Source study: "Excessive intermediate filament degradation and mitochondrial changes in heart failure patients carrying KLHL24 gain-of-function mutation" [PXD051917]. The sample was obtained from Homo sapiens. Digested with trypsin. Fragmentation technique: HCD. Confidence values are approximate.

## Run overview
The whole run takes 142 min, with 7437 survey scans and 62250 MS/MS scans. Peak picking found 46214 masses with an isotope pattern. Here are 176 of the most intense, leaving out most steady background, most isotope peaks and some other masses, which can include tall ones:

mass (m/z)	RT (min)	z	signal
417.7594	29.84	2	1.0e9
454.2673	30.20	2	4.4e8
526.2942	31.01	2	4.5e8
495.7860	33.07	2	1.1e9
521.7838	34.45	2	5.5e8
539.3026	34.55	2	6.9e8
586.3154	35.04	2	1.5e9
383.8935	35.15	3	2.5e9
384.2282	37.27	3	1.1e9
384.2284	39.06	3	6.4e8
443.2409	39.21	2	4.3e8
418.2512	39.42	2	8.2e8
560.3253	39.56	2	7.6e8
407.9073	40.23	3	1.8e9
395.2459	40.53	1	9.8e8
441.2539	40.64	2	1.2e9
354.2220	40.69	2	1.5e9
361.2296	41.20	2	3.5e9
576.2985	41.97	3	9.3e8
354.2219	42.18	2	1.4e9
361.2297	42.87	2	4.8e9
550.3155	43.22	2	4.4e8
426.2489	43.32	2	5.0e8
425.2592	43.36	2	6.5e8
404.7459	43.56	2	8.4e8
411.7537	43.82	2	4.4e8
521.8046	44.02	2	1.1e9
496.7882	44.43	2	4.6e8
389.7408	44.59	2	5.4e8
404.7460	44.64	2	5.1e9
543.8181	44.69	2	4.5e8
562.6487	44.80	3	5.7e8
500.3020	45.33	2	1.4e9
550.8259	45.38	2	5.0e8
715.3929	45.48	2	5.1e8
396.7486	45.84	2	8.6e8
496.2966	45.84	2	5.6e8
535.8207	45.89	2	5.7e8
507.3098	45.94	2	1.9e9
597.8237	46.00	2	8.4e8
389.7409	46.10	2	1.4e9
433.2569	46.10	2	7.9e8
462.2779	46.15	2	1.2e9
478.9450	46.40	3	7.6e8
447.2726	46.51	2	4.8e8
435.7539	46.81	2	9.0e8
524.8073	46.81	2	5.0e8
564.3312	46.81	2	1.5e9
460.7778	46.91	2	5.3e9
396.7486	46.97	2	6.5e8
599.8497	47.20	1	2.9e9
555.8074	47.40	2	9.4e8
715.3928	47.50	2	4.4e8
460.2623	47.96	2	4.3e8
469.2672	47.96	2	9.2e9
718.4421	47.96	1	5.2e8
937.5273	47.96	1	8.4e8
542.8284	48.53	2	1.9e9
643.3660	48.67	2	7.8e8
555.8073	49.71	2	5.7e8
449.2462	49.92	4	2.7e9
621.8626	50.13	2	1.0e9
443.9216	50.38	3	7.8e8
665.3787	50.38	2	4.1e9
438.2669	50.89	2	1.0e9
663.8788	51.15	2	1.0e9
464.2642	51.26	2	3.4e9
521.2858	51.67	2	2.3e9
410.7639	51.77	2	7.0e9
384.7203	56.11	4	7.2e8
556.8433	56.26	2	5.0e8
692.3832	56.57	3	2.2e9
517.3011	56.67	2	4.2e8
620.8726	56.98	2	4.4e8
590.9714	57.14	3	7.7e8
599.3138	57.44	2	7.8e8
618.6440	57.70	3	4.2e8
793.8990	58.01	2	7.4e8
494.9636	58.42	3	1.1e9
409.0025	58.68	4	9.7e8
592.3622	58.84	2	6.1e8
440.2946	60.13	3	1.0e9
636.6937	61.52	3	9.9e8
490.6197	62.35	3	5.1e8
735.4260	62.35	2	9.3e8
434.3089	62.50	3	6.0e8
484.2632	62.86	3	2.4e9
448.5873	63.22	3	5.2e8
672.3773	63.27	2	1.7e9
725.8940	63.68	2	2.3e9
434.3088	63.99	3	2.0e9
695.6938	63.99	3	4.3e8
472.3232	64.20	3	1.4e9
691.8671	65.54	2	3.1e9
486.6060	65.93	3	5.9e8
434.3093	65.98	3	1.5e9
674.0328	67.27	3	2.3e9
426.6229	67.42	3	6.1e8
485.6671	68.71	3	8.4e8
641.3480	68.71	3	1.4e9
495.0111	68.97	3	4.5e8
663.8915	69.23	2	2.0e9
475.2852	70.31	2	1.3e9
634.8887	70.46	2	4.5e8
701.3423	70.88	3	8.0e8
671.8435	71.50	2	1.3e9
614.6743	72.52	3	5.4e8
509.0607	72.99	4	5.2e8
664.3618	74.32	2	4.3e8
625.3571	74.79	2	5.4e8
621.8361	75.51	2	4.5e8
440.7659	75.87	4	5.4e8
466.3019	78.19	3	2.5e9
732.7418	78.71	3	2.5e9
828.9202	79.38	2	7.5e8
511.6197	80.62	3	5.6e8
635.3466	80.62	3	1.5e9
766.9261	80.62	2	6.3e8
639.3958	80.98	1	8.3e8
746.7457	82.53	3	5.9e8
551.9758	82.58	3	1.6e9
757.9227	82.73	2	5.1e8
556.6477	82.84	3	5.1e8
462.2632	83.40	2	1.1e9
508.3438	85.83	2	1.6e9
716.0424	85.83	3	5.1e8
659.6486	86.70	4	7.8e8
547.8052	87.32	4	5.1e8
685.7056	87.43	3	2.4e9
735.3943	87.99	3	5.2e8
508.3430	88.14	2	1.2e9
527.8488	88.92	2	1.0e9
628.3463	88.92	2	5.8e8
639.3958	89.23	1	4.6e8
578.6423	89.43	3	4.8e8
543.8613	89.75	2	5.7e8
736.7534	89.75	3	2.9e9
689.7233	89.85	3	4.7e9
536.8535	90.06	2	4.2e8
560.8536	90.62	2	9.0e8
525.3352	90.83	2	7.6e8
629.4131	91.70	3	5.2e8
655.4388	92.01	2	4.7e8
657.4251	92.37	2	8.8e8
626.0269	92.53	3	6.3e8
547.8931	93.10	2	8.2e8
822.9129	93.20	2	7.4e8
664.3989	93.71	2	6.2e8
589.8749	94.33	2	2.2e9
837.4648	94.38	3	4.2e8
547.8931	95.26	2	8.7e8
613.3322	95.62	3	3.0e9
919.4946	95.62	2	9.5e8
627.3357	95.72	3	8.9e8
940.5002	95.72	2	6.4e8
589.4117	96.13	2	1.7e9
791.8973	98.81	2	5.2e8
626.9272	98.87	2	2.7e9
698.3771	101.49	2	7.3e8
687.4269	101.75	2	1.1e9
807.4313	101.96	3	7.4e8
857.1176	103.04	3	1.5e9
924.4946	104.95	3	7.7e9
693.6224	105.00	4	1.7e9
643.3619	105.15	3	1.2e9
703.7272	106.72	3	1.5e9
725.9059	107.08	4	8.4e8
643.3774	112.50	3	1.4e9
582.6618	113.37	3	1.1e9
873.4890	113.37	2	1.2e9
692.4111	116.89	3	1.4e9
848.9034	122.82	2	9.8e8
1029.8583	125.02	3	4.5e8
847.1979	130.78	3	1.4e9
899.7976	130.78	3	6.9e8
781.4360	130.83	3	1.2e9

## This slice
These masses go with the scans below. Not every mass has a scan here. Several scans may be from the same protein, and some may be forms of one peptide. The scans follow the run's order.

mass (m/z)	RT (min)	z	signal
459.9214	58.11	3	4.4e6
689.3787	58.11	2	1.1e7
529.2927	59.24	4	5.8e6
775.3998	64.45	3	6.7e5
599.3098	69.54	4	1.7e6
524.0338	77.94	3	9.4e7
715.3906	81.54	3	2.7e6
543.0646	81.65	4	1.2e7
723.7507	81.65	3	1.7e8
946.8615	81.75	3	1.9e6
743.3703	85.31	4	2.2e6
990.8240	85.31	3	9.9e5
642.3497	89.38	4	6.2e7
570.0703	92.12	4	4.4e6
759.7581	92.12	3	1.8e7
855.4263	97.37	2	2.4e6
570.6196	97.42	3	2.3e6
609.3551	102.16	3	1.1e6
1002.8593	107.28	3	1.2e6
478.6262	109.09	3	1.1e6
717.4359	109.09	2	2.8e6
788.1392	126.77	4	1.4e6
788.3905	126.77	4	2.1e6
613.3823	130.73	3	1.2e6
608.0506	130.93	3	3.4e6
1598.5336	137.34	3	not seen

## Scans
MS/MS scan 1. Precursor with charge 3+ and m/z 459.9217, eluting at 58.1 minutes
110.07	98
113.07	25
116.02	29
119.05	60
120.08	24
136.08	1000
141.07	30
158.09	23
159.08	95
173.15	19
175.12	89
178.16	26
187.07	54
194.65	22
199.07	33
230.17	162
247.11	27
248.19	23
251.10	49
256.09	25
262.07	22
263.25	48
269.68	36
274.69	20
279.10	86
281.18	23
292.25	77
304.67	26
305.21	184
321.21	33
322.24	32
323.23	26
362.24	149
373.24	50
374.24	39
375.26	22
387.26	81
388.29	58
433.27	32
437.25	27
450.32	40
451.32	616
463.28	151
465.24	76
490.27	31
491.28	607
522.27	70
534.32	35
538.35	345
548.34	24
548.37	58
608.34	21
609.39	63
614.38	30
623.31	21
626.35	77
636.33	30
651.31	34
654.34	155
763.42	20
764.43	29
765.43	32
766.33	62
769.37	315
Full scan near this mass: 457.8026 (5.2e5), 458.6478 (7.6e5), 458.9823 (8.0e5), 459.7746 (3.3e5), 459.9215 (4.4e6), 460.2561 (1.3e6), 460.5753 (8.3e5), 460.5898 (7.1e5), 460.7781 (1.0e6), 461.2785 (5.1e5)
What each peak is:
imm. Y: 136.08
int AS-H2O: 141.07
int AS: 159.08
int DA: 187.07
int YD-CO: 251.10
y2^2: 269.68
int YD: 279.10
whole tag: 305.21
b1: 362.24
y1: 451.32
a2: 463.28
b2: 491.28
y2: 538.35
y3: 609.39
a3: 626.35
b3-H2O: 636.33
b3: 654.34
b4: 769.37
What it could be:
  [TMTpro]-GEYDASK[TMTpro] (confidence 99%)
Protein: 17S U2 SnRNP complex component HTATSF1 (HTATSF1, O43719)

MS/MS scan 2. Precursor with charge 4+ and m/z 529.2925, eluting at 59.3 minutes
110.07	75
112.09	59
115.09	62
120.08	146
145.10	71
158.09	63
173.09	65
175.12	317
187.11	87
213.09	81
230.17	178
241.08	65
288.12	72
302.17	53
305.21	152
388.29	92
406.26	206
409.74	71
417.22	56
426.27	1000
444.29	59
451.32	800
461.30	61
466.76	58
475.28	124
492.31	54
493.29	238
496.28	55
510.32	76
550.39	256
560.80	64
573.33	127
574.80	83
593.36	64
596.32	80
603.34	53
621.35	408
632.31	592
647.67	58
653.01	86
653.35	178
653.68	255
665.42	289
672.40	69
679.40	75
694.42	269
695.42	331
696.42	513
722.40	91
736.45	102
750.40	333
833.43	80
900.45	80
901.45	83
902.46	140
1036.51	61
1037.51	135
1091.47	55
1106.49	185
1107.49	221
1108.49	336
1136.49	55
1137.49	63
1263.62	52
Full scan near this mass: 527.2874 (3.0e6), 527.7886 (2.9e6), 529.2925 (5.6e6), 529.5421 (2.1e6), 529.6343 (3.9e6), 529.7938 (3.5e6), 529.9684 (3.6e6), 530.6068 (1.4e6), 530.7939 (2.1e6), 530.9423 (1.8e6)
What each peak is:
imm. R-NH3: 112.09
imm. F: 120.08
y1-NH3: 158.09
y1: 175.12
whole tag: 305.21
b4^2: 409.74
y4^2: 426.27
b5^2: 466.76
b2-NH3: 573.33
b7^2: 574.80
b8^2: 632.31
b3-NH3: 672.40
b8: 1263.62
What it could be:
  [TMTpro]-REVENSEDPK[TMTpro]FR (confidence 90%)
Protein: Vinculin (VCL, P18206)
Probable second peptide in the scan: [TMTpro]-TSQETADVK[TMTpro] [z=3] - y1 451.32, b2 493.29, y2 550.39, b3 621.35, y3 665.42, y4 736.45, b4 750.40, b7 1037.51

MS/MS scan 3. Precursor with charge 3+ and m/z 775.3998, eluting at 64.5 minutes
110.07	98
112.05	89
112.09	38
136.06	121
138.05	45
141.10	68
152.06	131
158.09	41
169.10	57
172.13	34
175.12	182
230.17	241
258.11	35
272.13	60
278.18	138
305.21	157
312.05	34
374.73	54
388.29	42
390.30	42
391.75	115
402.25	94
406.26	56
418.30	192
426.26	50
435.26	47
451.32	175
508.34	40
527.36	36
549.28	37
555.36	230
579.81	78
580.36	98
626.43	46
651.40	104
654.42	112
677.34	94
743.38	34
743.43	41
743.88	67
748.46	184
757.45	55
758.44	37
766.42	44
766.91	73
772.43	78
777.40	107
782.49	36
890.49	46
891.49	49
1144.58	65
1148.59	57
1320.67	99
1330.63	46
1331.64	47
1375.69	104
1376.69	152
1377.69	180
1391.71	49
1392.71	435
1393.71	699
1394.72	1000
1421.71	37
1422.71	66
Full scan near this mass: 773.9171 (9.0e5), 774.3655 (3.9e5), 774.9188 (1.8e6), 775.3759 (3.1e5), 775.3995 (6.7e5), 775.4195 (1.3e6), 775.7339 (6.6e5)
What each peak is:
imm. H: 110.07
b2^2: 278.18
whole tag: 305.21
y4^2: 374.73
a1: 390.30
b4^2: 391.75
b1: 418.30
b5-H2O^2: 426.26
b5^2: 435.26
y1: 451.32
a2: 527.36
b2: 555.36
b8^2: 579.81
y2: 580.36
a3: 626.43
y3: 651.40
b3: 654.42
y4: 748.46
b4: 782.49
What it could be:
  [TMTpro]-IHVQSSSDSSDEPAEK[TMTpro] (confidence 99%)
Protein: Cotranscriptional regulator ARB2A (ARB2A, Q8WUF8)

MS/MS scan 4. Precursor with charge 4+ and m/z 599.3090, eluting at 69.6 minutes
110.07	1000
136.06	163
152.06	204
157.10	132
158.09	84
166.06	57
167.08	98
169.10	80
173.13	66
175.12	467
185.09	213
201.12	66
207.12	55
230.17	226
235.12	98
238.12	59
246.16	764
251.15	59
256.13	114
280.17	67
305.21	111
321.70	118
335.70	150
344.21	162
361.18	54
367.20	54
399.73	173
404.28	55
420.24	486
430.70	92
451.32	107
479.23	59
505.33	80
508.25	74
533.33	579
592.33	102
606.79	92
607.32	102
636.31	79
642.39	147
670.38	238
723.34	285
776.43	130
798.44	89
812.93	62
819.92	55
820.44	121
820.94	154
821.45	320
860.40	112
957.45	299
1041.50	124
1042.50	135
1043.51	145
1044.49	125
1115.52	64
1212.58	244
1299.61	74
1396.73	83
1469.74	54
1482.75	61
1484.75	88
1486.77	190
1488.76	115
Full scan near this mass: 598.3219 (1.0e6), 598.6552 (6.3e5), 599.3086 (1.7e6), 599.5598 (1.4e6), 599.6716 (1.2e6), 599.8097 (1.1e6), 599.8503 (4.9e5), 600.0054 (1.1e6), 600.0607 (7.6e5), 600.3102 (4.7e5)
What each peak is:
imm. H: 110.07
int PS-CO: 157.10
y1-NH3: 158.09
int PS-H2O: 167.08
int PA: 169.10
int SL-CO: 173.13
y1: 175.12
int PS: 185.09
int SL: 201.12
int PH-CO: 207.12
int PH: 235.12
int SPA-H2O: 238.12
int LH: 251.15
int SPA: 256.13
whole tag: 305.21
b3^2: 335.70
b4^2: 399.73
b1: 420.24
y7^2: 430.70
y8^2: 479.23
a2: 505.33
y4: 508.25
b2: 533.33
y11^2: 606.79
y5: 636.31
a3: 642.39
b3: 670.38
y6: 723.34
b4: 798.44
y7: 860.40
y8: 957.45
y9: 1044.49
y10: 1115.52
y11: 1212.58
y12: 1299.61
What it could be:
  [TMTpro]-DLHQPSLSPASPHSQGFER (confidence 99%)
Protein: Oxysterol-binding protein-related protein 8 (OSBPL8, Q9BZF1)

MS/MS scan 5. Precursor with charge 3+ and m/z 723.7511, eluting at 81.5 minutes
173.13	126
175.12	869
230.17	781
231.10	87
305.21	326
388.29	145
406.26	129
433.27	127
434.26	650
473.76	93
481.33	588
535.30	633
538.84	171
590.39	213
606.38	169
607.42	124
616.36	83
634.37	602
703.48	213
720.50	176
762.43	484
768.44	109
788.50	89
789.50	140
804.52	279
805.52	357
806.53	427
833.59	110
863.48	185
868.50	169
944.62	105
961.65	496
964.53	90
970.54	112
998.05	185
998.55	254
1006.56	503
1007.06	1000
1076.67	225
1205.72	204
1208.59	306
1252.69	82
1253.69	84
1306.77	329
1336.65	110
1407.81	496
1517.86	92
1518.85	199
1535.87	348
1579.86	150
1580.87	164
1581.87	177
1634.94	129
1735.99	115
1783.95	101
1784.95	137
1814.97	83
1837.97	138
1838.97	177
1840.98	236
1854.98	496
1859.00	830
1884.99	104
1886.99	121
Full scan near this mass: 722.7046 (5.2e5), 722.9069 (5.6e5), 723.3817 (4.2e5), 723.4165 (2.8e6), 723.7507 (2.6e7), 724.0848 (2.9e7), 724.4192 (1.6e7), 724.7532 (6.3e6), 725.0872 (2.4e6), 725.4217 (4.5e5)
What each peak is:
y1: 175.12
int TE: 231.10
whole tag: 305.21
a1: 406.26
b1: 434.26
y5^2: 481.33
b2: 535.30
y6^2: 538.84
y2-NH3: 590.39
a3: 606.38
y2: 607.42
b3-H2O: 616.36
b3: 634.37
y3-NH3: 703.48
y3: 720.50
b4: 762.43
y10^2: 768.44
y4: 833.59
b5: 863.48
y12^2: 868.50
y5-NH3: 944.62
y5: 961.65
b6: 964.53
y6: 1076.67
y7: 1205.72
b8: 1208.59
y8: 1306.77
b9: 1336.65
y9: 1407.81
y10-H2O: 1517.86
y10-NH3: 1518.85
y10: 1535.87
y11: 1634.94
y12: 1735.99
What it could be:
  [TMTpro]-ETVQTTEDQILK[TMTpro]R (confidence 99%)
Protein: Vinculin (VCL, P18206)

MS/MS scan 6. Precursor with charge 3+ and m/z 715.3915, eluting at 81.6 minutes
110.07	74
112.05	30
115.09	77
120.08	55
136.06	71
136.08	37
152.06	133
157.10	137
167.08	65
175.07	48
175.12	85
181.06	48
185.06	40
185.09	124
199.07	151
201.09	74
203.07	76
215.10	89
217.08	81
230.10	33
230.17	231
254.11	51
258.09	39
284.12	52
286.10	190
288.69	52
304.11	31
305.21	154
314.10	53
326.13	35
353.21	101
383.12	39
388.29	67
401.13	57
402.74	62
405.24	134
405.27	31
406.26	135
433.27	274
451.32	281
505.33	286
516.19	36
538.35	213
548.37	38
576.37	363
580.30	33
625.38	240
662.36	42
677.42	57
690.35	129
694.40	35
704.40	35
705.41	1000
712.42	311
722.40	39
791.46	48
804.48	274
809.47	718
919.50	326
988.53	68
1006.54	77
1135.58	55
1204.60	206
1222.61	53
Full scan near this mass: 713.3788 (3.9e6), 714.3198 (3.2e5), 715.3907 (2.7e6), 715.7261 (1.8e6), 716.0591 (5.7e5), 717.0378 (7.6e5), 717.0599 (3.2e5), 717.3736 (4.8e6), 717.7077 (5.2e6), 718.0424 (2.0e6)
What each peak is:
int PS-CO: 157.10
int PS-H2O: 167.08
int SS: 175.07
int DS-H2O: 185.06
int PS: 185.09
int SE-H2O: 199.07
int AE: 201.09
int DS: 203.07
int VD: 215.10
int SE: 217.08
int SES-H2O: 286.10
int SES: 304.11
whole tag: 305.21
y5^2: 405.24
b1: 406.26
y1: 451.32
b2: 505.33
y2: 538.35
a3: 548.37
b3: 576.37
y14^3: 580.30
y3: 625.38
a4: 677.42
y4-H2O: 694.40
b4: 705.41
y4: 712.42
y5-H2O: 791.46
b5: 804.48
y5: 809.47
b6: 919.50
b7-H2O: 988.53
b7: 1006.54
b8: 1135.58
b9-H2O: 1204.60
b9: 1222.61
What it could be:
  [TMTpro]-TVAEVDSESLPSSSK[TMTpro] (confidence 99%)
Protein: DNA excision repair protein ERCC-5 (ERCC5, P28715)

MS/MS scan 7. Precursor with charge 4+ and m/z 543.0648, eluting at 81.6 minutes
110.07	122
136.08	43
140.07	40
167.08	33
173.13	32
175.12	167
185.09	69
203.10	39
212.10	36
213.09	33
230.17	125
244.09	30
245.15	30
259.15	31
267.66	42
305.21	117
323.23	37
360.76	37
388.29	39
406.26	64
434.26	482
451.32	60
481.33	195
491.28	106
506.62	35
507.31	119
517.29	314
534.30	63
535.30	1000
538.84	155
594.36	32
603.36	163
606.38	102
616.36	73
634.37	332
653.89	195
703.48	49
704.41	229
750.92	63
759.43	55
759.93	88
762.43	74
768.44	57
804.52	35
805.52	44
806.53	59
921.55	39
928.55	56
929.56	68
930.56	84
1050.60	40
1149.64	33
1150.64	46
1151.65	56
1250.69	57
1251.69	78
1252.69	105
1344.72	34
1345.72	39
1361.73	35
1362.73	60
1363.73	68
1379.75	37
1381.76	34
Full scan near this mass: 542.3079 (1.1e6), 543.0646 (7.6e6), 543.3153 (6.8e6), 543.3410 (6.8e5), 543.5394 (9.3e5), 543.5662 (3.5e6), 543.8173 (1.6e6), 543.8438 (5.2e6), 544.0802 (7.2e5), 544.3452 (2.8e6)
Same neutral mass as scan 5, at another charge and at about the same time. Recurring here: scan 5's b1, b2, b3, b4, y1, y5^2, y6^2 and y10^2.
What each peak is:
y1: 175.12
int TT-H2O: 185.09
int TT: 203.10
int DQ: 244.09
whole tag: 305.21
y3^2: 360.76
a1: 406.26
b1: 434.26
y5^2: 481.33
a2: 507.31
b2-H2O: 517.29
b2: 535.30
y6^2: 538.84
y7-H2O^2: 594.36
y7^2: 603.36
a3: 606.38
b3-H2O: 616.36
b3: 634.37
y8^2: 653.89
y3-NH3: 703.48
y9^2: 704.41
y10-H2O^2: 759.43
y10-NH3^2: 759.93
b4: 762.43
y10^2: 768.44
What it could be:
  [TMTpro]-ETVQTTEDQILK[TMTpro]R (confidence 99%)
Protein: Vinculin (VCL, P18206)

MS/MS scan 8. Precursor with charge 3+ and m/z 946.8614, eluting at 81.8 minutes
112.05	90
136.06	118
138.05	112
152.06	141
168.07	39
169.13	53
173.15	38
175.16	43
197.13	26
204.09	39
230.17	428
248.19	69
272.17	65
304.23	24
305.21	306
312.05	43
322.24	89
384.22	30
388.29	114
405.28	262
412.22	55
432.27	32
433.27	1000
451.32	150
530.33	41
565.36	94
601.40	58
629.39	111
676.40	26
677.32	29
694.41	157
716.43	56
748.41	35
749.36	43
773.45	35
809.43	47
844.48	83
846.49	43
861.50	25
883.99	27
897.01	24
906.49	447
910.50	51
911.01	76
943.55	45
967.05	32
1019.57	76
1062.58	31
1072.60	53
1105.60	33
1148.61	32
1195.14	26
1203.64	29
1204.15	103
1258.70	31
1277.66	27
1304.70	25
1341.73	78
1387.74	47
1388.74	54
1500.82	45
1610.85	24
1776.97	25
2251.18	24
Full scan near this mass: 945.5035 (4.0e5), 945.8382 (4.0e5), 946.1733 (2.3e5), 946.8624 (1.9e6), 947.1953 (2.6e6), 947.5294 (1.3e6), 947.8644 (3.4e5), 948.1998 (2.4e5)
What each peak is:
int PV-CO: 169.13
int PV: 197.13
whole tag: 305.21
a1: 405.28
int PVSGA: 412.22
b1: 433.27
y1: 451.32
b2: 530.33
y2: 565.36
a3: 601.40
b3: 629.39
y3-H2O: 676.40
y3: 694.41
b4: 716.43
int EGK[TMTpro]E: 748.41
b5: 773.45
y4: 809.43
b6: 844.48
y10^2: 883.99
y5: 906.49
b12^2: 910.50
b12^2+i: 911.01
b7: 943.55
b13^2: 967.05
y6: 1019.57
b8: 1072.60
y15^2: 1105.60
y7: 1148.61
y17-NH3^2: 1195.14
y17^2: 1203.64
y8: 1277.66
What it could be:
  [TMTpro]-QPVSGAVEGK[TMTpro]EELPDENK[TMTpro] (confidence 99%)
Protein: Caveolae-associated protein 2 (CAVIN2, O95810)

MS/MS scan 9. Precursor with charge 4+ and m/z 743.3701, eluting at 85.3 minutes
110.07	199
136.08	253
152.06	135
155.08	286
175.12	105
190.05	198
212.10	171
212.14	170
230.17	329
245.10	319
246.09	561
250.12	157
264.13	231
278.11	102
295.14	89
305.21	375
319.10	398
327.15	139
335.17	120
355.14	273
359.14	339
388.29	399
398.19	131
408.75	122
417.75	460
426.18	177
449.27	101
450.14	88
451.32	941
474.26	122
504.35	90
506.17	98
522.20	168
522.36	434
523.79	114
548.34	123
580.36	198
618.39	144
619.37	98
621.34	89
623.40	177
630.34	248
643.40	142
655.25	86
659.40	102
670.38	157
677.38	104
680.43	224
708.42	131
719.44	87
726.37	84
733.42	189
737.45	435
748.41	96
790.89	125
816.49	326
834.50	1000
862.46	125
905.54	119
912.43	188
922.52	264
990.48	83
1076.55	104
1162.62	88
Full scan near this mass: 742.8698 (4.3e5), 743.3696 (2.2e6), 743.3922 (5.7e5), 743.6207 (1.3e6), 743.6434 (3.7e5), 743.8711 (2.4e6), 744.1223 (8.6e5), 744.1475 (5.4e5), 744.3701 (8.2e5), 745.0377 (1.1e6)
What each peak is:
imm. Y: 136.08
int GP: 155.08
int GGP: 212.10
b2: 245.10
int MN: 246.09
int NY-CO: 250.12
int NY: 278.11
whole tag: 305.21
int PPC[Carbamidomethyl]: 355.14
b3: 359.14
y6-H2O^2: 408.75
y6^2: 417.75
int PPC[Carbamidomethyl]A: 426.18
y1: 451.32
y2-H2O: 504.35
b4: 522.20
y2: 522.36
int K[TMTpro]D: 548.34
int NAK[TMTpro]: 618.39
int AK[TMTpro]D: 619.37
y10-H2O^2: 621.34
y3: 623.40
y10^2: 630.34
int K[TMTpro]DE: 677.38
y4: 680.43
y5-H2O: 719.44
int NAK[TMTpro]D: 733.42
y5: 737.45
int AK[TMTpro]DE: 748.41
y6-H2O: 816.49
y6: 834.50
y7: 905.54
y9: 1162.62
What it could be:
  [Acetyl]-AMNYNAK[TMTpro]DEVDGGPPC[Carbamidomethyl]APGGTAK[TMTpro] (confidence 99%)
Protein: Cell cycle control protein 50A (TMEM30A, Q9NV96)

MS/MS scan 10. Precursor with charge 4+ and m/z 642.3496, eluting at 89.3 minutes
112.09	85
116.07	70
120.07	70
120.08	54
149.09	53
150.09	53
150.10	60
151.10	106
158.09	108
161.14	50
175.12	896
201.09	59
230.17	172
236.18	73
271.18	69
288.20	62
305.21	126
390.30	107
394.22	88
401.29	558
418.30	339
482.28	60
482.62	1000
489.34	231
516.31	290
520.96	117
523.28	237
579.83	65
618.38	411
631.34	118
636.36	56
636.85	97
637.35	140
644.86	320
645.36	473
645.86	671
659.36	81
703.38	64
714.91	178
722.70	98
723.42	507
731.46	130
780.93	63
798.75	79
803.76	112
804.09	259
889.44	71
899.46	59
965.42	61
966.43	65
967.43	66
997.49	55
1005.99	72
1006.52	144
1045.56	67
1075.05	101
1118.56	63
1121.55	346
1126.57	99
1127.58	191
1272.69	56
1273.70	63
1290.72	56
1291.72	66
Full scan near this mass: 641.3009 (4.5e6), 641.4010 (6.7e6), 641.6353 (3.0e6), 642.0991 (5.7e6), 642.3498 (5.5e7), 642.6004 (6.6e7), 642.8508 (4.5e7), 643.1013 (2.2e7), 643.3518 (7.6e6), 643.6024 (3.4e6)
What each peak is:
imm. R-NH3: 112.09
y1-NH3: 158.09
y1: 175.12
int AE: 201.09
y2-NH3: 271.18
y2: 288.20
whole tag: 305.21
a1: 390.30
y6^2: 394.22
y3: 401.29
b1: 418.30
y9^3: 482.62
b2: 489.34
y4: 516.31
y10^3: 520.96
b3: 618.38
y5: 631.34
y9-NH3^2: 714.91
b13^3: 722.70
y9^2: 723.42
b4: 731.46
y10^2: 780.93
y7-NH3: 899.46
b6: 1006.52
int PK[TMTpro]ERDD: 1045.56
y15^2: 1075.05
b7: 1121.55
What it could be:
  [TMTpro]-IAELC[Carbamidomethyl]DDPK[TMTpro]ERDDILR (confidence 99%)
Protein: Vinculin (VCL, P18206)

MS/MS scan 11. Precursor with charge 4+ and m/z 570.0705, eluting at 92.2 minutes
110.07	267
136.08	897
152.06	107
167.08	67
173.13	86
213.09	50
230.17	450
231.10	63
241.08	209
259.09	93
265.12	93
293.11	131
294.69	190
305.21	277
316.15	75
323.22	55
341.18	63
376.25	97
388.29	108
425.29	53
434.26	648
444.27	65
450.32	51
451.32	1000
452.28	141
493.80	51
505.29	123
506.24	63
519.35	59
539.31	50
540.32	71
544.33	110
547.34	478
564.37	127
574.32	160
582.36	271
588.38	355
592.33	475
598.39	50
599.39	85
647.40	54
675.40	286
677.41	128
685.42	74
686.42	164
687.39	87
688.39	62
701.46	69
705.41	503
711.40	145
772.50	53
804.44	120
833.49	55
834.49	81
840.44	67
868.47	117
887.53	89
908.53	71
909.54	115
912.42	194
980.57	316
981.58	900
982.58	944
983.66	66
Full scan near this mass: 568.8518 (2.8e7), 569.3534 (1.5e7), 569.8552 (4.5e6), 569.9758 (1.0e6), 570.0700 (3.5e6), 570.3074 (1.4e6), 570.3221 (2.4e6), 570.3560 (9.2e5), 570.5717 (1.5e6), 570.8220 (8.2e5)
What each peak is:
imm. H: 110.07
y2^2: 294.69
whole tag: 305.21
int TVD: 316.15
b1: 434.26
y5^2: 444.27
y1: 451.32
y6^2: 493.80
a2: 519.35
y7^2: 544.33
b2: 547.34
y2: 588.38
a3: 647.40
b3: 675.40
y3: 701.46
y4: 772.50
b4: 804.44
y5: 887.53
What it could be:
  [TMTpro]-ELQEESGLTVDALHK[TMTpro] (confidence 99%)
Protein: Oxidized purine nucleoside triphosphate hydrolase (NUDT1, P36639)
Probable second peptide in the scan: [TMTpro]-AESIYEEMK[TMTpro] [z=3] - b2 505.29, y2 582.36, b3 592.33, b4 705.41, y3 711.40, y4 840.44, b5 868.47

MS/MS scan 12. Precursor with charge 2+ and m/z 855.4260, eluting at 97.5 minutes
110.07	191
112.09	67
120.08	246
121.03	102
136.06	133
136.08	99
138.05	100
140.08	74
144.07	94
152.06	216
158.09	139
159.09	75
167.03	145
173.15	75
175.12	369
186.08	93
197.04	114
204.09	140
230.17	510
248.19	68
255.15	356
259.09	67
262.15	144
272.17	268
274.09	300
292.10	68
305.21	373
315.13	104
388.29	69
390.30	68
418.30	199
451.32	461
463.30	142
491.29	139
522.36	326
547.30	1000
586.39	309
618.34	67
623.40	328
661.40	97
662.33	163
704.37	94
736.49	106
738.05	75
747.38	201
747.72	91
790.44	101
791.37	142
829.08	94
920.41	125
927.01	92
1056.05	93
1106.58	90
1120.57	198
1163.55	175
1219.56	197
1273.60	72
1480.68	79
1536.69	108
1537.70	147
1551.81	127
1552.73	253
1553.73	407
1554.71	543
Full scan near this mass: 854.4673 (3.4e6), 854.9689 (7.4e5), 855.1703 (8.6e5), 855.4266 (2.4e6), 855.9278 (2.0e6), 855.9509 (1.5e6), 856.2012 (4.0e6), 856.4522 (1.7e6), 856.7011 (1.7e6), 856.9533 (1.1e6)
What each peak is:
imm. R-NH3: 112.09
imm. F: 120.08
y1-NH3: 158.09
imm. W: 159.09
y1: 175.12
y2-NH3: 255.15
y2: 272.17
whole tag: 305.21
a1: 463.30
b1: 491.29
y4: 547.30
b3: 661.40
y5: 662.33
b4: 790.44
y6: 791.37
y7: 920.41
b7: 1163.55
y10: 1219.56
What it could be:
  [TMTpro]-WGLEEEDFQPR (confidence 99%)
Protein: Endoplasmic reticulum protein SC65 (P3H4, Q92791)

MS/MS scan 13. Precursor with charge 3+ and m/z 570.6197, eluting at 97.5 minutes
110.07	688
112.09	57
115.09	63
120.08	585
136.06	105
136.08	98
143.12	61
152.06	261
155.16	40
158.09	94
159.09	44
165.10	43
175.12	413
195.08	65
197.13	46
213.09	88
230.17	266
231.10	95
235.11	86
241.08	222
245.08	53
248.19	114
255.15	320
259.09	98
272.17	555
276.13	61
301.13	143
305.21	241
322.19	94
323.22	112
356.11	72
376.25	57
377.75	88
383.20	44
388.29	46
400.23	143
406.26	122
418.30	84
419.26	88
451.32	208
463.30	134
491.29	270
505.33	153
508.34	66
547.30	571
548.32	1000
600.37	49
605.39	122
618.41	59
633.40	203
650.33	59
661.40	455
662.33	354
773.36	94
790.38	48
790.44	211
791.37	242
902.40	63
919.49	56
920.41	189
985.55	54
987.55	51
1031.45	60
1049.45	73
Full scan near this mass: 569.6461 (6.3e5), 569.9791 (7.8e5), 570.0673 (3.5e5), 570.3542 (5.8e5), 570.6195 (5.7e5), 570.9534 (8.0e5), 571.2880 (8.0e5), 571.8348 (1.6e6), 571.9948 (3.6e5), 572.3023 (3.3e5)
The same neutral mass as scan 12, in a different charge state and at about the same time. The peaks in common include that scan's b3, b4, y1, y2, y4, y5, y6 and y7.
What each peak is:
imm. R-NH3: 112.09
imm. F: 120.08
y1-NH3: 158.09
imm. W: 159.09
y1: 175.12
int EE-CO: 231.10
int EE-H2O: 241.08
int ED: 245.08
y2-NH3: 255.15
int EE: 259.09
y2: 272.17
int FQ: 276.13
whole tag: 305.21
y3-NH3: 383.20
y3: 400.23
a1: 463.30
b1: 491.29
y4: 547.30
b2: 548.32
a3: 633.40
b3: 661.40
y5: 662.33
y6-H2O: 773.36
b4: 790.44
y6: 791.37
y7-H2O: 902.40
b5: 919.49
y7: 920.41
y8-H2O: 1031.45
y8: 1049.45
What it could be:
  [TMTpro]-WGLEEEDFQPR (confidence 99%)
Protein: Endoplasmic reticulum protein SC65 (P3H4, Q92791)

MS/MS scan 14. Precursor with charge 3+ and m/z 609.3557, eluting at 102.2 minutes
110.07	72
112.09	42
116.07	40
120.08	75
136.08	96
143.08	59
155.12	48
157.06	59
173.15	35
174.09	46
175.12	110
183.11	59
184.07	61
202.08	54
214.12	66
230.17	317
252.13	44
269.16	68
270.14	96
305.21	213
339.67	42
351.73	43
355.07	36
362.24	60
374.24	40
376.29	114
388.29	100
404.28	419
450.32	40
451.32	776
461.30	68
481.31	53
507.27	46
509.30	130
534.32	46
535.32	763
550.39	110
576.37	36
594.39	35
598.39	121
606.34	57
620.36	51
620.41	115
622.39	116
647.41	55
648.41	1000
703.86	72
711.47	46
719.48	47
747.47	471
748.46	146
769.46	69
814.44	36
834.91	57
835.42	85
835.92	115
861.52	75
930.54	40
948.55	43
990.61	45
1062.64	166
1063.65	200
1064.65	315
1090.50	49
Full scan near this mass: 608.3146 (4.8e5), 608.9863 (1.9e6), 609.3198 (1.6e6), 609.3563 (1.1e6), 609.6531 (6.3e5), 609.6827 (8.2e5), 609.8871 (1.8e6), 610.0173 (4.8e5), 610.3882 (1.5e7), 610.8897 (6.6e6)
What each peak is:
int NS[Dehydrated]: 184.07
int VN: 214.12
whole tag: 305.21
y4-H2O^2: 374.24
a1: 376.29
b1: 404.28
y1: 451.32
b2: 535.32
y2: 550.39
a3: 620.41
b3: 648.41
a4: 719.48
b4: 747.47
y4-NH3: 748.46
b5: 861.52
b6: 930.54
What it could be:
  [TMTpro]-VMLVNS[Dehydrated]MNTVK[TMTpro] (confidence 45%)
  [TMTpro]-VMLVNSMNT[Dehydrated]VK[TMTpro] (confidence 10%)
  anything else (confidence 45%)
Protein: Vinculin (VCL, P18206), if the peptide is right

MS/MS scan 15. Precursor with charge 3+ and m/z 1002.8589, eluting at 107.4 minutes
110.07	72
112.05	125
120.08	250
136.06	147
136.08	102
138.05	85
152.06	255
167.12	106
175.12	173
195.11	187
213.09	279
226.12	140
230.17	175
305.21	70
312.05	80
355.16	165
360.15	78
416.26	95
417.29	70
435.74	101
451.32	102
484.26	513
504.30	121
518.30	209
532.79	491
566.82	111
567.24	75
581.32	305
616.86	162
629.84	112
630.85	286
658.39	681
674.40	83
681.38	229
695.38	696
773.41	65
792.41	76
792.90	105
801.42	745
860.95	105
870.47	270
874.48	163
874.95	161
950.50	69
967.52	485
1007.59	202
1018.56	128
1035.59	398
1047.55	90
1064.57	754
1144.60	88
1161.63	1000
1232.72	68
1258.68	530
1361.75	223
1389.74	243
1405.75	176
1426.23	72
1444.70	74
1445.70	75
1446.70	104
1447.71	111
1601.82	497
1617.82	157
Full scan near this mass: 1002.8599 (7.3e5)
What each peak is:
imm. F: 120.08
int PP-CO: 167.12
y1: 175.12
int PP: 195.11
int PD: 213.09
int QP: 226.12
whole tag: 305.21
int PQE: 355.16
int PDF: 360.15
y3: 416.26
y7^2: 435.74
y8^2: 484.26
b6^2: 518.30
y9^2: 532.79
b7^2: 566.82
int PQEPD: 567.24
y10^2: 581.32
y11^2: 629.84
b8^2: 630.85
y5: 658.39
b9^2: 695.38
y6: 773.41
b11-H2O^2: 792.41
b11-NH3^2: 792.90
b11^2: 801.42
y7: 870.47
b12^2: 874.95
y8-NH3: 950.50
y8: 967.52
a6: 1007.59
b6-NH3: 1018.56
b6: 1035.59
y9-NH3: 1047.55
y9: 1064.57
y10-NH3: 1144.60
y10: 1161.63
y11: 1258.68
a9: 1361.75
b9: 1389.74
y12: 1405.75
b11: 1601.82
y14: 1617.82
What it could be:
  [TMTpro]-VREAFQPQEPDFPPPPPDLEQLR (confidence 99%)
Protein: Vinculin (VCL, P18206)

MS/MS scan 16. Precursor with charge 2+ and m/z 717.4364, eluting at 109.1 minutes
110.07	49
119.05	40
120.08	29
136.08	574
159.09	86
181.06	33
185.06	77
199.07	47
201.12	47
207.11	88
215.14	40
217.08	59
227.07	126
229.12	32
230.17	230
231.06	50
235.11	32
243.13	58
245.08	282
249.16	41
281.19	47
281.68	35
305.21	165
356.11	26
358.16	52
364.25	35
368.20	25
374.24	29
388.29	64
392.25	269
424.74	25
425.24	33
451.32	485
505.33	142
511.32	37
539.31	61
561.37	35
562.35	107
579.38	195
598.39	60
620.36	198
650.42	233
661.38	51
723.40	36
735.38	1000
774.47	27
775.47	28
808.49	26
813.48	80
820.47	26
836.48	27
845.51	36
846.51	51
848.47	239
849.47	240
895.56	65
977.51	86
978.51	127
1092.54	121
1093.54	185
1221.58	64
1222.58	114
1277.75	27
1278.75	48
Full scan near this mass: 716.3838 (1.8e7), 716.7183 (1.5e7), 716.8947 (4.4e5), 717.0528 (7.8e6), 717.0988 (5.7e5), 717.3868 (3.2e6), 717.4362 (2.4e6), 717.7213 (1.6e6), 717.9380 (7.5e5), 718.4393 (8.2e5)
What each peak is:
imm. F: 120.08
whole tag: 305.21
a1: 364.25
b1: 392.25
y1: 451.32
a2: 511.32
b2: 539.31
y2: 598.39
b4: 723.40
a5: 808.49
b5: 836.48
y5: 895.56
What it could be:
  [TMTpro]-SFPSIFK[TMTpro] (confidence 98%)
Protein: Cotranscriptional regulator ARB2A (ARB2A, Q8WUF8)
Probable second peptide in the scan: [TMTpro]-SIDDLEDELYAQK[TMTpro] [z=3] - b2 505.33, y2 579.38, b3 620.36, y3 650.42, b4 735.38, y4 813.48, b5 848.47, b6 977.51, b7 1092.54, b8 1221.58

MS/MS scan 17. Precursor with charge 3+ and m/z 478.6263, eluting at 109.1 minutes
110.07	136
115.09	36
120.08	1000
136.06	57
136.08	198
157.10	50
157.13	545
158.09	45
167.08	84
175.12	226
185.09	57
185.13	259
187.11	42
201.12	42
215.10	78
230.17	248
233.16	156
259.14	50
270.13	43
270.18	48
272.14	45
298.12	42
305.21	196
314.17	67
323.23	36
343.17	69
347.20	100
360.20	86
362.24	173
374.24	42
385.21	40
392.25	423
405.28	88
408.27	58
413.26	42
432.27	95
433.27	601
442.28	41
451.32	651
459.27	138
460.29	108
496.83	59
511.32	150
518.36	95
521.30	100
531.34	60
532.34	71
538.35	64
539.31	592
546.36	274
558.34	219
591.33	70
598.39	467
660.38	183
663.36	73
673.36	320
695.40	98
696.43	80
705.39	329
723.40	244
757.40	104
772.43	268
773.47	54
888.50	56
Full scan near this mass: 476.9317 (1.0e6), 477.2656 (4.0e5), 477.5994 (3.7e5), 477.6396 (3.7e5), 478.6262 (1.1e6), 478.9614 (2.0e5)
Same neutral mass as scan 16, in a different charge state and at about the same time. Shared peaks include scan 16's b1, b2, b4, y1 and y2.
What each peak is:
imm. F: 120.08
whole tag: 305.21
b1: 392.25
y1: 451.32
a2: 511.32
b2-H2O: 521.30
b2: 539.31
y2: 598.39
a4: 695.40
b4-H2O: 705.39
b4: 723.40
What it could be:
  [TMTpro]-SFPSIFK[TMTpro] (confidence 98%)
Protein: Cotranscriptional regulator ARB2A (ARB2A, Q8WUF8)

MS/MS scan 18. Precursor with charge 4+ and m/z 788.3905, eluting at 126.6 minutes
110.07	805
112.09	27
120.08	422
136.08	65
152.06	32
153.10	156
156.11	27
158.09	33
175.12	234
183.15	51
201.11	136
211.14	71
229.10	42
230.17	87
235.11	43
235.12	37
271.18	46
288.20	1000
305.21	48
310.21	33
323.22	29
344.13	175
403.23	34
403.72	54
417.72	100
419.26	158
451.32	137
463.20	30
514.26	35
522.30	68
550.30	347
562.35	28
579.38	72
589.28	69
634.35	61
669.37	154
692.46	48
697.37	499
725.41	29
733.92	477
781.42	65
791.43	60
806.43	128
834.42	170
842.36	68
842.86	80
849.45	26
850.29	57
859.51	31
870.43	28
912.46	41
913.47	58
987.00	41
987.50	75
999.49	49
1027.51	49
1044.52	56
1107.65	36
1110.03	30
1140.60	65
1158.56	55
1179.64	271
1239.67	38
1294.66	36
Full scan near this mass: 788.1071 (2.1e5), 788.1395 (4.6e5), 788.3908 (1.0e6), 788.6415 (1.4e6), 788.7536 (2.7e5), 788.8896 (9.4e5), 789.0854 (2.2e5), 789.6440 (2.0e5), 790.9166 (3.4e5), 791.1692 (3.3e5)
What each peak is:
imm. H: 110.07
imm. R-NH3: 112.09
imm. F: 120.08
y1-NH3: 158.09
y1: 175.12
int PL-CO: 183.15
int PM-CO: 201.11
int PL: 211.14
int PM: 229.10
int HP: 235.12
y2-NH3: 271.18
y2: 288.20
whole tag: 305.21
int PLV: 310.21
int PMD: 344.13
y3: 403.23
b4^2: 417.72
b1: 419.26
y4-H2O: 514.26
a2: 522.30
b2: 550.30
b7^2: 589.28
a3: 669.37
b3: 697.37
y12-NH3^2: 725.41
y12^2: 733.92
y13^2: 791.43
a4: 806.43
b4: 834.42
b11^2: 842.36
b11^2+i: 842.86
y15^2: 913.47
y16^2: 987.00
y16^2+i: 987.50
y8-NH3: 1027.51
y17^2: 1044.52
y18^2: 1110.03
y9-NH3: 1140.60
y19^2: 1158.56
y10-NH3: 1239.67
What it could be:
  [TMTpro]-NMFHPMDFEDDPLVLNEIREDLR as its M+1 isotope (confidence 99%)
Protein: 17S U2 SnRNP complex component HTATSF1 (HTATSF1, O43719)

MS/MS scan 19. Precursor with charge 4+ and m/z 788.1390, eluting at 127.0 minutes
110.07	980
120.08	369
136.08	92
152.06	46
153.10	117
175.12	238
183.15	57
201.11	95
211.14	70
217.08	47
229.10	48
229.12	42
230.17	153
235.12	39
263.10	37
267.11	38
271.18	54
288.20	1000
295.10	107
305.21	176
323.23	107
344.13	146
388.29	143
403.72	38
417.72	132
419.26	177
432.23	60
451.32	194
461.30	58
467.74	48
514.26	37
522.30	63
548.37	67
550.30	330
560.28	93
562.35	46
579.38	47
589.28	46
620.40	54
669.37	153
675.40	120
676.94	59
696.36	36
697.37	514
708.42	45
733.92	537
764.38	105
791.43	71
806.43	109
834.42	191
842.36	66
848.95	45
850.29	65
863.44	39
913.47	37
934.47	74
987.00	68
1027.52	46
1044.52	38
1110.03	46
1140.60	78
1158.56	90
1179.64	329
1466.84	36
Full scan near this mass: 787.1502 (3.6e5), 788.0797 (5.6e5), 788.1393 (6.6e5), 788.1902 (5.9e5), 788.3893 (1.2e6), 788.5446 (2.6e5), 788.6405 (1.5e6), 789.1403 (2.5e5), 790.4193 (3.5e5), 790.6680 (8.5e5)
What each peak is:
imm. H: 110.07
imm. F: 120.08
y1: 175.12
int PL-CO: 183.15
int PM-CO: 201.11
int PL: 211.14
int PM: 229.10
int DL: 229.12
int HP: 235.12
int DF: 263.10
y2-NH3: 271.18
y2: 288.20
whole tag: 305.21
int PMD: 344.13
b4^2: 417.72
b1: 419.26
y4-H2O: 514.26
a2: 522.30
b2: 550.30
b7^2: 589.28
a3: 669.37
b3: 697.37
y12^2: 733.92
y13^2: 791.43
a4: 806.43
b4: 834.42
b11^2: 842.36
y14^2: 848.95
y15^2: 913.47
y16^2: 987.00
y8-NH3: 1027.52
y17^2: 1044.52
y18^2: 1110.03
y9-NH3: 1140.60
y19^2: 1158.56
y12: 1466.84
What it could be:
  [TMTpro]-NMFHPMDFEDDPLVLNEIREDLR (confidence 99%)
Protein: 17S U2 SnRNP complex component HTATSF1 (HTATSF1, O43719)

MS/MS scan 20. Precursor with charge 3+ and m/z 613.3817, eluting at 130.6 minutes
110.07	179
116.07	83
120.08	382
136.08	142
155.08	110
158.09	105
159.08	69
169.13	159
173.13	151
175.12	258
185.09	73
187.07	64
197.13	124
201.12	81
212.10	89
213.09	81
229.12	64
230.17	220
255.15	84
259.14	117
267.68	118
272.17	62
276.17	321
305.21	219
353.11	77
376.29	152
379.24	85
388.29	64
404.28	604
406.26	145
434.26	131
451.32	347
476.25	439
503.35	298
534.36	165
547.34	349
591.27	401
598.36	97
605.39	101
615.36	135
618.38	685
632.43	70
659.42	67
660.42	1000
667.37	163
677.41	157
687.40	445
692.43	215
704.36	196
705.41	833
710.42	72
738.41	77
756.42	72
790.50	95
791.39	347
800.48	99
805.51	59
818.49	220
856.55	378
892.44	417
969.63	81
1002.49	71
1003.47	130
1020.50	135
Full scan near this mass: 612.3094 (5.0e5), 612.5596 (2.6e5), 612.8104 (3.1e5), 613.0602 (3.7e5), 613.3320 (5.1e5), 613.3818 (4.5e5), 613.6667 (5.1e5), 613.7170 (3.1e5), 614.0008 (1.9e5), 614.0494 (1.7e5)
What each peak is:
whole tag: 305.21
a1: 406.26
b1: 434.26
y1: 451.32
y2-CH4SO: 534.36
b2: 547.34
y2: 598.36
y3-CH4SO: 605.39
a3: 632.43
b3: 660.42
y4-CH4SO: 692.43
y4-H2O: 738.41
y4: 756.42
y5-CH4SO: 805.51
b5: 856.55
b6: 969.63
What it could be:
  [TMTpro]-ELLPVLISAM[Oxidation]K[TMTpro] (confidence 99%)
Protein: Vinculin (VCL, P18206)
Probable second peptide in the scan: [TMTpro]-VVDSLQTSLDAETR [z=3] - y1 175.12, y2 276.17, y4 476.25, b2 503.35, y5 591.27, b3 618.38, y6 704.36, b4 705.41, y7 791.39, b5 818.49, y8 892.44, y9 1020.50

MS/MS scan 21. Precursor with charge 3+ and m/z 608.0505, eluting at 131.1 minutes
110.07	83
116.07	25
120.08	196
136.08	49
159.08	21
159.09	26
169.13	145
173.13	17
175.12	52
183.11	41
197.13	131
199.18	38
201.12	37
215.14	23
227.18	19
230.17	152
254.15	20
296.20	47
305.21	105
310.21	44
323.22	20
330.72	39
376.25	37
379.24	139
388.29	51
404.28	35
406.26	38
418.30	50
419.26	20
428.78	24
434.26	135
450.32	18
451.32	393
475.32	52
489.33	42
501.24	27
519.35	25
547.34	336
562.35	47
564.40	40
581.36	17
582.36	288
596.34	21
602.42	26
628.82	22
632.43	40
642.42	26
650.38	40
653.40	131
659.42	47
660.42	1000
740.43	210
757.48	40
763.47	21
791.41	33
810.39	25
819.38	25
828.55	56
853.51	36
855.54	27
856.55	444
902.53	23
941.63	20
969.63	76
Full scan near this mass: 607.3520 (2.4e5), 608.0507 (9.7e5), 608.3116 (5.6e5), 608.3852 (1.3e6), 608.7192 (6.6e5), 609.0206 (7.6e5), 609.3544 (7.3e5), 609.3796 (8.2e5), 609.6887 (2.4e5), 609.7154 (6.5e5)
Relative to scan 20, the neutral mass is about 15.99 Da lighter. Shared peaks include scan 20's b1, b2, b3, b5, b6 and y1. Moved by the same mass: that scan's y2 to 582.36, y4 to 740.43.
What each peak is:
int SA: 159.08
int PV-CO: 169.13
int IS-CO: 173.13
int IS-H2O: 183.11
int PV: 197.13
int LL-CO: 199.18
int IS: 201.12
int LL: 227.18
whole tag: 305.21
int LPV: 310.21
a1: 406.26
b1: 434.26
y1: 451.32
a2: 519.35
b2: 547.34
y2: 582.36
a3: 632.43
b3-H2O: 642.42
y3: 653.40
b3: 660.42
y4: 740.43
b4: 757.48
a5: 828.55
y5: 853.51
b5: 856.55
a6: 941.63
b6: 969.63
What it could be:
  [TMTpro]-ELLPVLISAMK[TMTpro] (confidence 99%)
Protein: Vinculin (VCL, P18206)

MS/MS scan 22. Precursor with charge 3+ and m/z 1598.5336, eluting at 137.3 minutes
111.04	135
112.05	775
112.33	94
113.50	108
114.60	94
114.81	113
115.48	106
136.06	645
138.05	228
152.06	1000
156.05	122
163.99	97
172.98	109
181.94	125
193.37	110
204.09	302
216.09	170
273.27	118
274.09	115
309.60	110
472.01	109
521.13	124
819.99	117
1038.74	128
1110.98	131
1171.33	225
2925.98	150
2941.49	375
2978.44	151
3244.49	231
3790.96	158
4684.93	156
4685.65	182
What each peak is: nothing assigned
What it could be: unknown

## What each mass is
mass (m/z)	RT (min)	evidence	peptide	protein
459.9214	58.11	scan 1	[TMTpro]-GEYDASK[TMTpro]	HTATSF1
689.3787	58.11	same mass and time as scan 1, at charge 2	[TMTpro]-GEYDASK[TMTpro]	HTATSF1
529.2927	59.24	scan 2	[TMTpro]-REVENSEDPK[TMTpro]FR	VCL
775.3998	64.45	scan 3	[TMTpro]-IHVQSSSDSSDEPAEK[TMTpro]	ARB2A
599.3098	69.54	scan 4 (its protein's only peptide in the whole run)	[TMTpro]-DLHQPSLSPASPHSQGFER	OSBPL8 (rests on one peptide)
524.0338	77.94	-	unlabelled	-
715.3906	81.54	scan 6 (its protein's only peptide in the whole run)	[TMTpro]-TVAEVDSESLPSSSK[TMTpro]	ERCC5 (rests on one peptide)
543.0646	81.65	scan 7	[TMTpro]-ETVQTTEDQILK[TMTpro]R	VCL
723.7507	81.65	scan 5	[TMTpro]-ETVQTTEDQILK[TMTpro]R	VCL
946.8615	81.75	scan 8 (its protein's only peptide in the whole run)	[TMTpro]-QPVSGAVEGK[TMTpro]EELPDENK[TMTpro]	CAVIN2 (rests on one peptide)
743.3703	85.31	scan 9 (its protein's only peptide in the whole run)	[Acetyl]-AMNYNAK[TMTpro]DEVDGGPPC[Carbamidomethyl]APGGTAK[TMTpro]	TMEM30A (rests on one peptide)
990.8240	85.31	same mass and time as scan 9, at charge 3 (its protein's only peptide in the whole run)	[Acetyl]-AMNYNAK[TMTpro]DEVDGGPPC[Carbamidomethyl]APGGTAK[TMTpro]	TMEM30A (rests on one peptide)
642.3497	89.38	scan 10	[TMTpro]-IAELC[Carbamidomethyl]DDPK[TMTpro]ERDDILR	VCL
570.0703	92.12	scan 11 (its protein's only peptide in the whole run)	[TMTpro]-ELQEESGLTVDALHK[TMTpro]	NUDT1 (rests on one peptide)
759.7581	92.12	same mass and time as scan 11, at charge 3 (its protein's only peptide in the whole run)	[TMTpro]-ELQEESGLTVDALHK[TMTpro]	NUDT1 (rests on one peptide)
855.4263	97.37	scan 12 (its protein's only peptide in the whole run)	[TMTpro]-WGLEEEDFQPR	P3H4 (rests on one peptide)
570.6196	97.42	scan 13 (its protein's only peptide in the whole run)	[TMTpro]-WGLEEEDFQPR	P3H4 (rests on one peptide)
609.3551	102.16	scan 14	[TMTpro]-VMLVNS[Dehydrated]MNTVK[TMTpro] (only a guess)	VCL, if the peptide is right
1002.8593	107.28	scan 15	[TMTpro]-VREAFQPQEPDFPPPPPDLEQLR	VCL
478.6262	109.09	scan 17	[TMTpro]-SFPSIFK[TMTpro]	ARB2A
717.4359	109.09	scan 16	[TMTpro]-SFPSIFK[TMTpro]	ARB2A
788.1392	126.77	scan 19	[TMTpro]-NMFHPMDFEDDPLVLNEIREDLR	HTATSF1
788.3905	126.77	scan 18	[TMTpro]-NMFHPMDFEDDPLVLNEIREDLR as its M+1 isotope	HTATSF1
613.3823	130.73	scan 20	[TMTpro]-ELLPVLISAM[Oxidation]K[TMTpro]	VCL
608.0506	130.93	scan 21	[TMTpro]-ELLPVLISAMK[TMTpro]	VCL
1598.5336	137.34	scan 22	unlabelled	-

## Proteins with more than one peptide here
- Scans 1, 18 and 19: 2 peptides of 17S U2 SnRNP complex component HTATSF1 (HTATSF1, O43719). These scans cover residues 222-228 and 270-292 of its 755 residues.
- Scans 2, 5, 7, 10, 15, 20 and 21: 5 peptides of Vinculin (VCL, P18206). These scans cover residues 60-72, 200-210, 418-433, 769-780 and 831-853 of its 1134 residues. Scan 14 may belong here too.
- Scans 3, 16 and 17: 2 peptides of Cotranscriptional regulator ARB2A (ARB2A, Q8WUF8). These scans cover residues 211-226 and 381-387 of its 416 residues.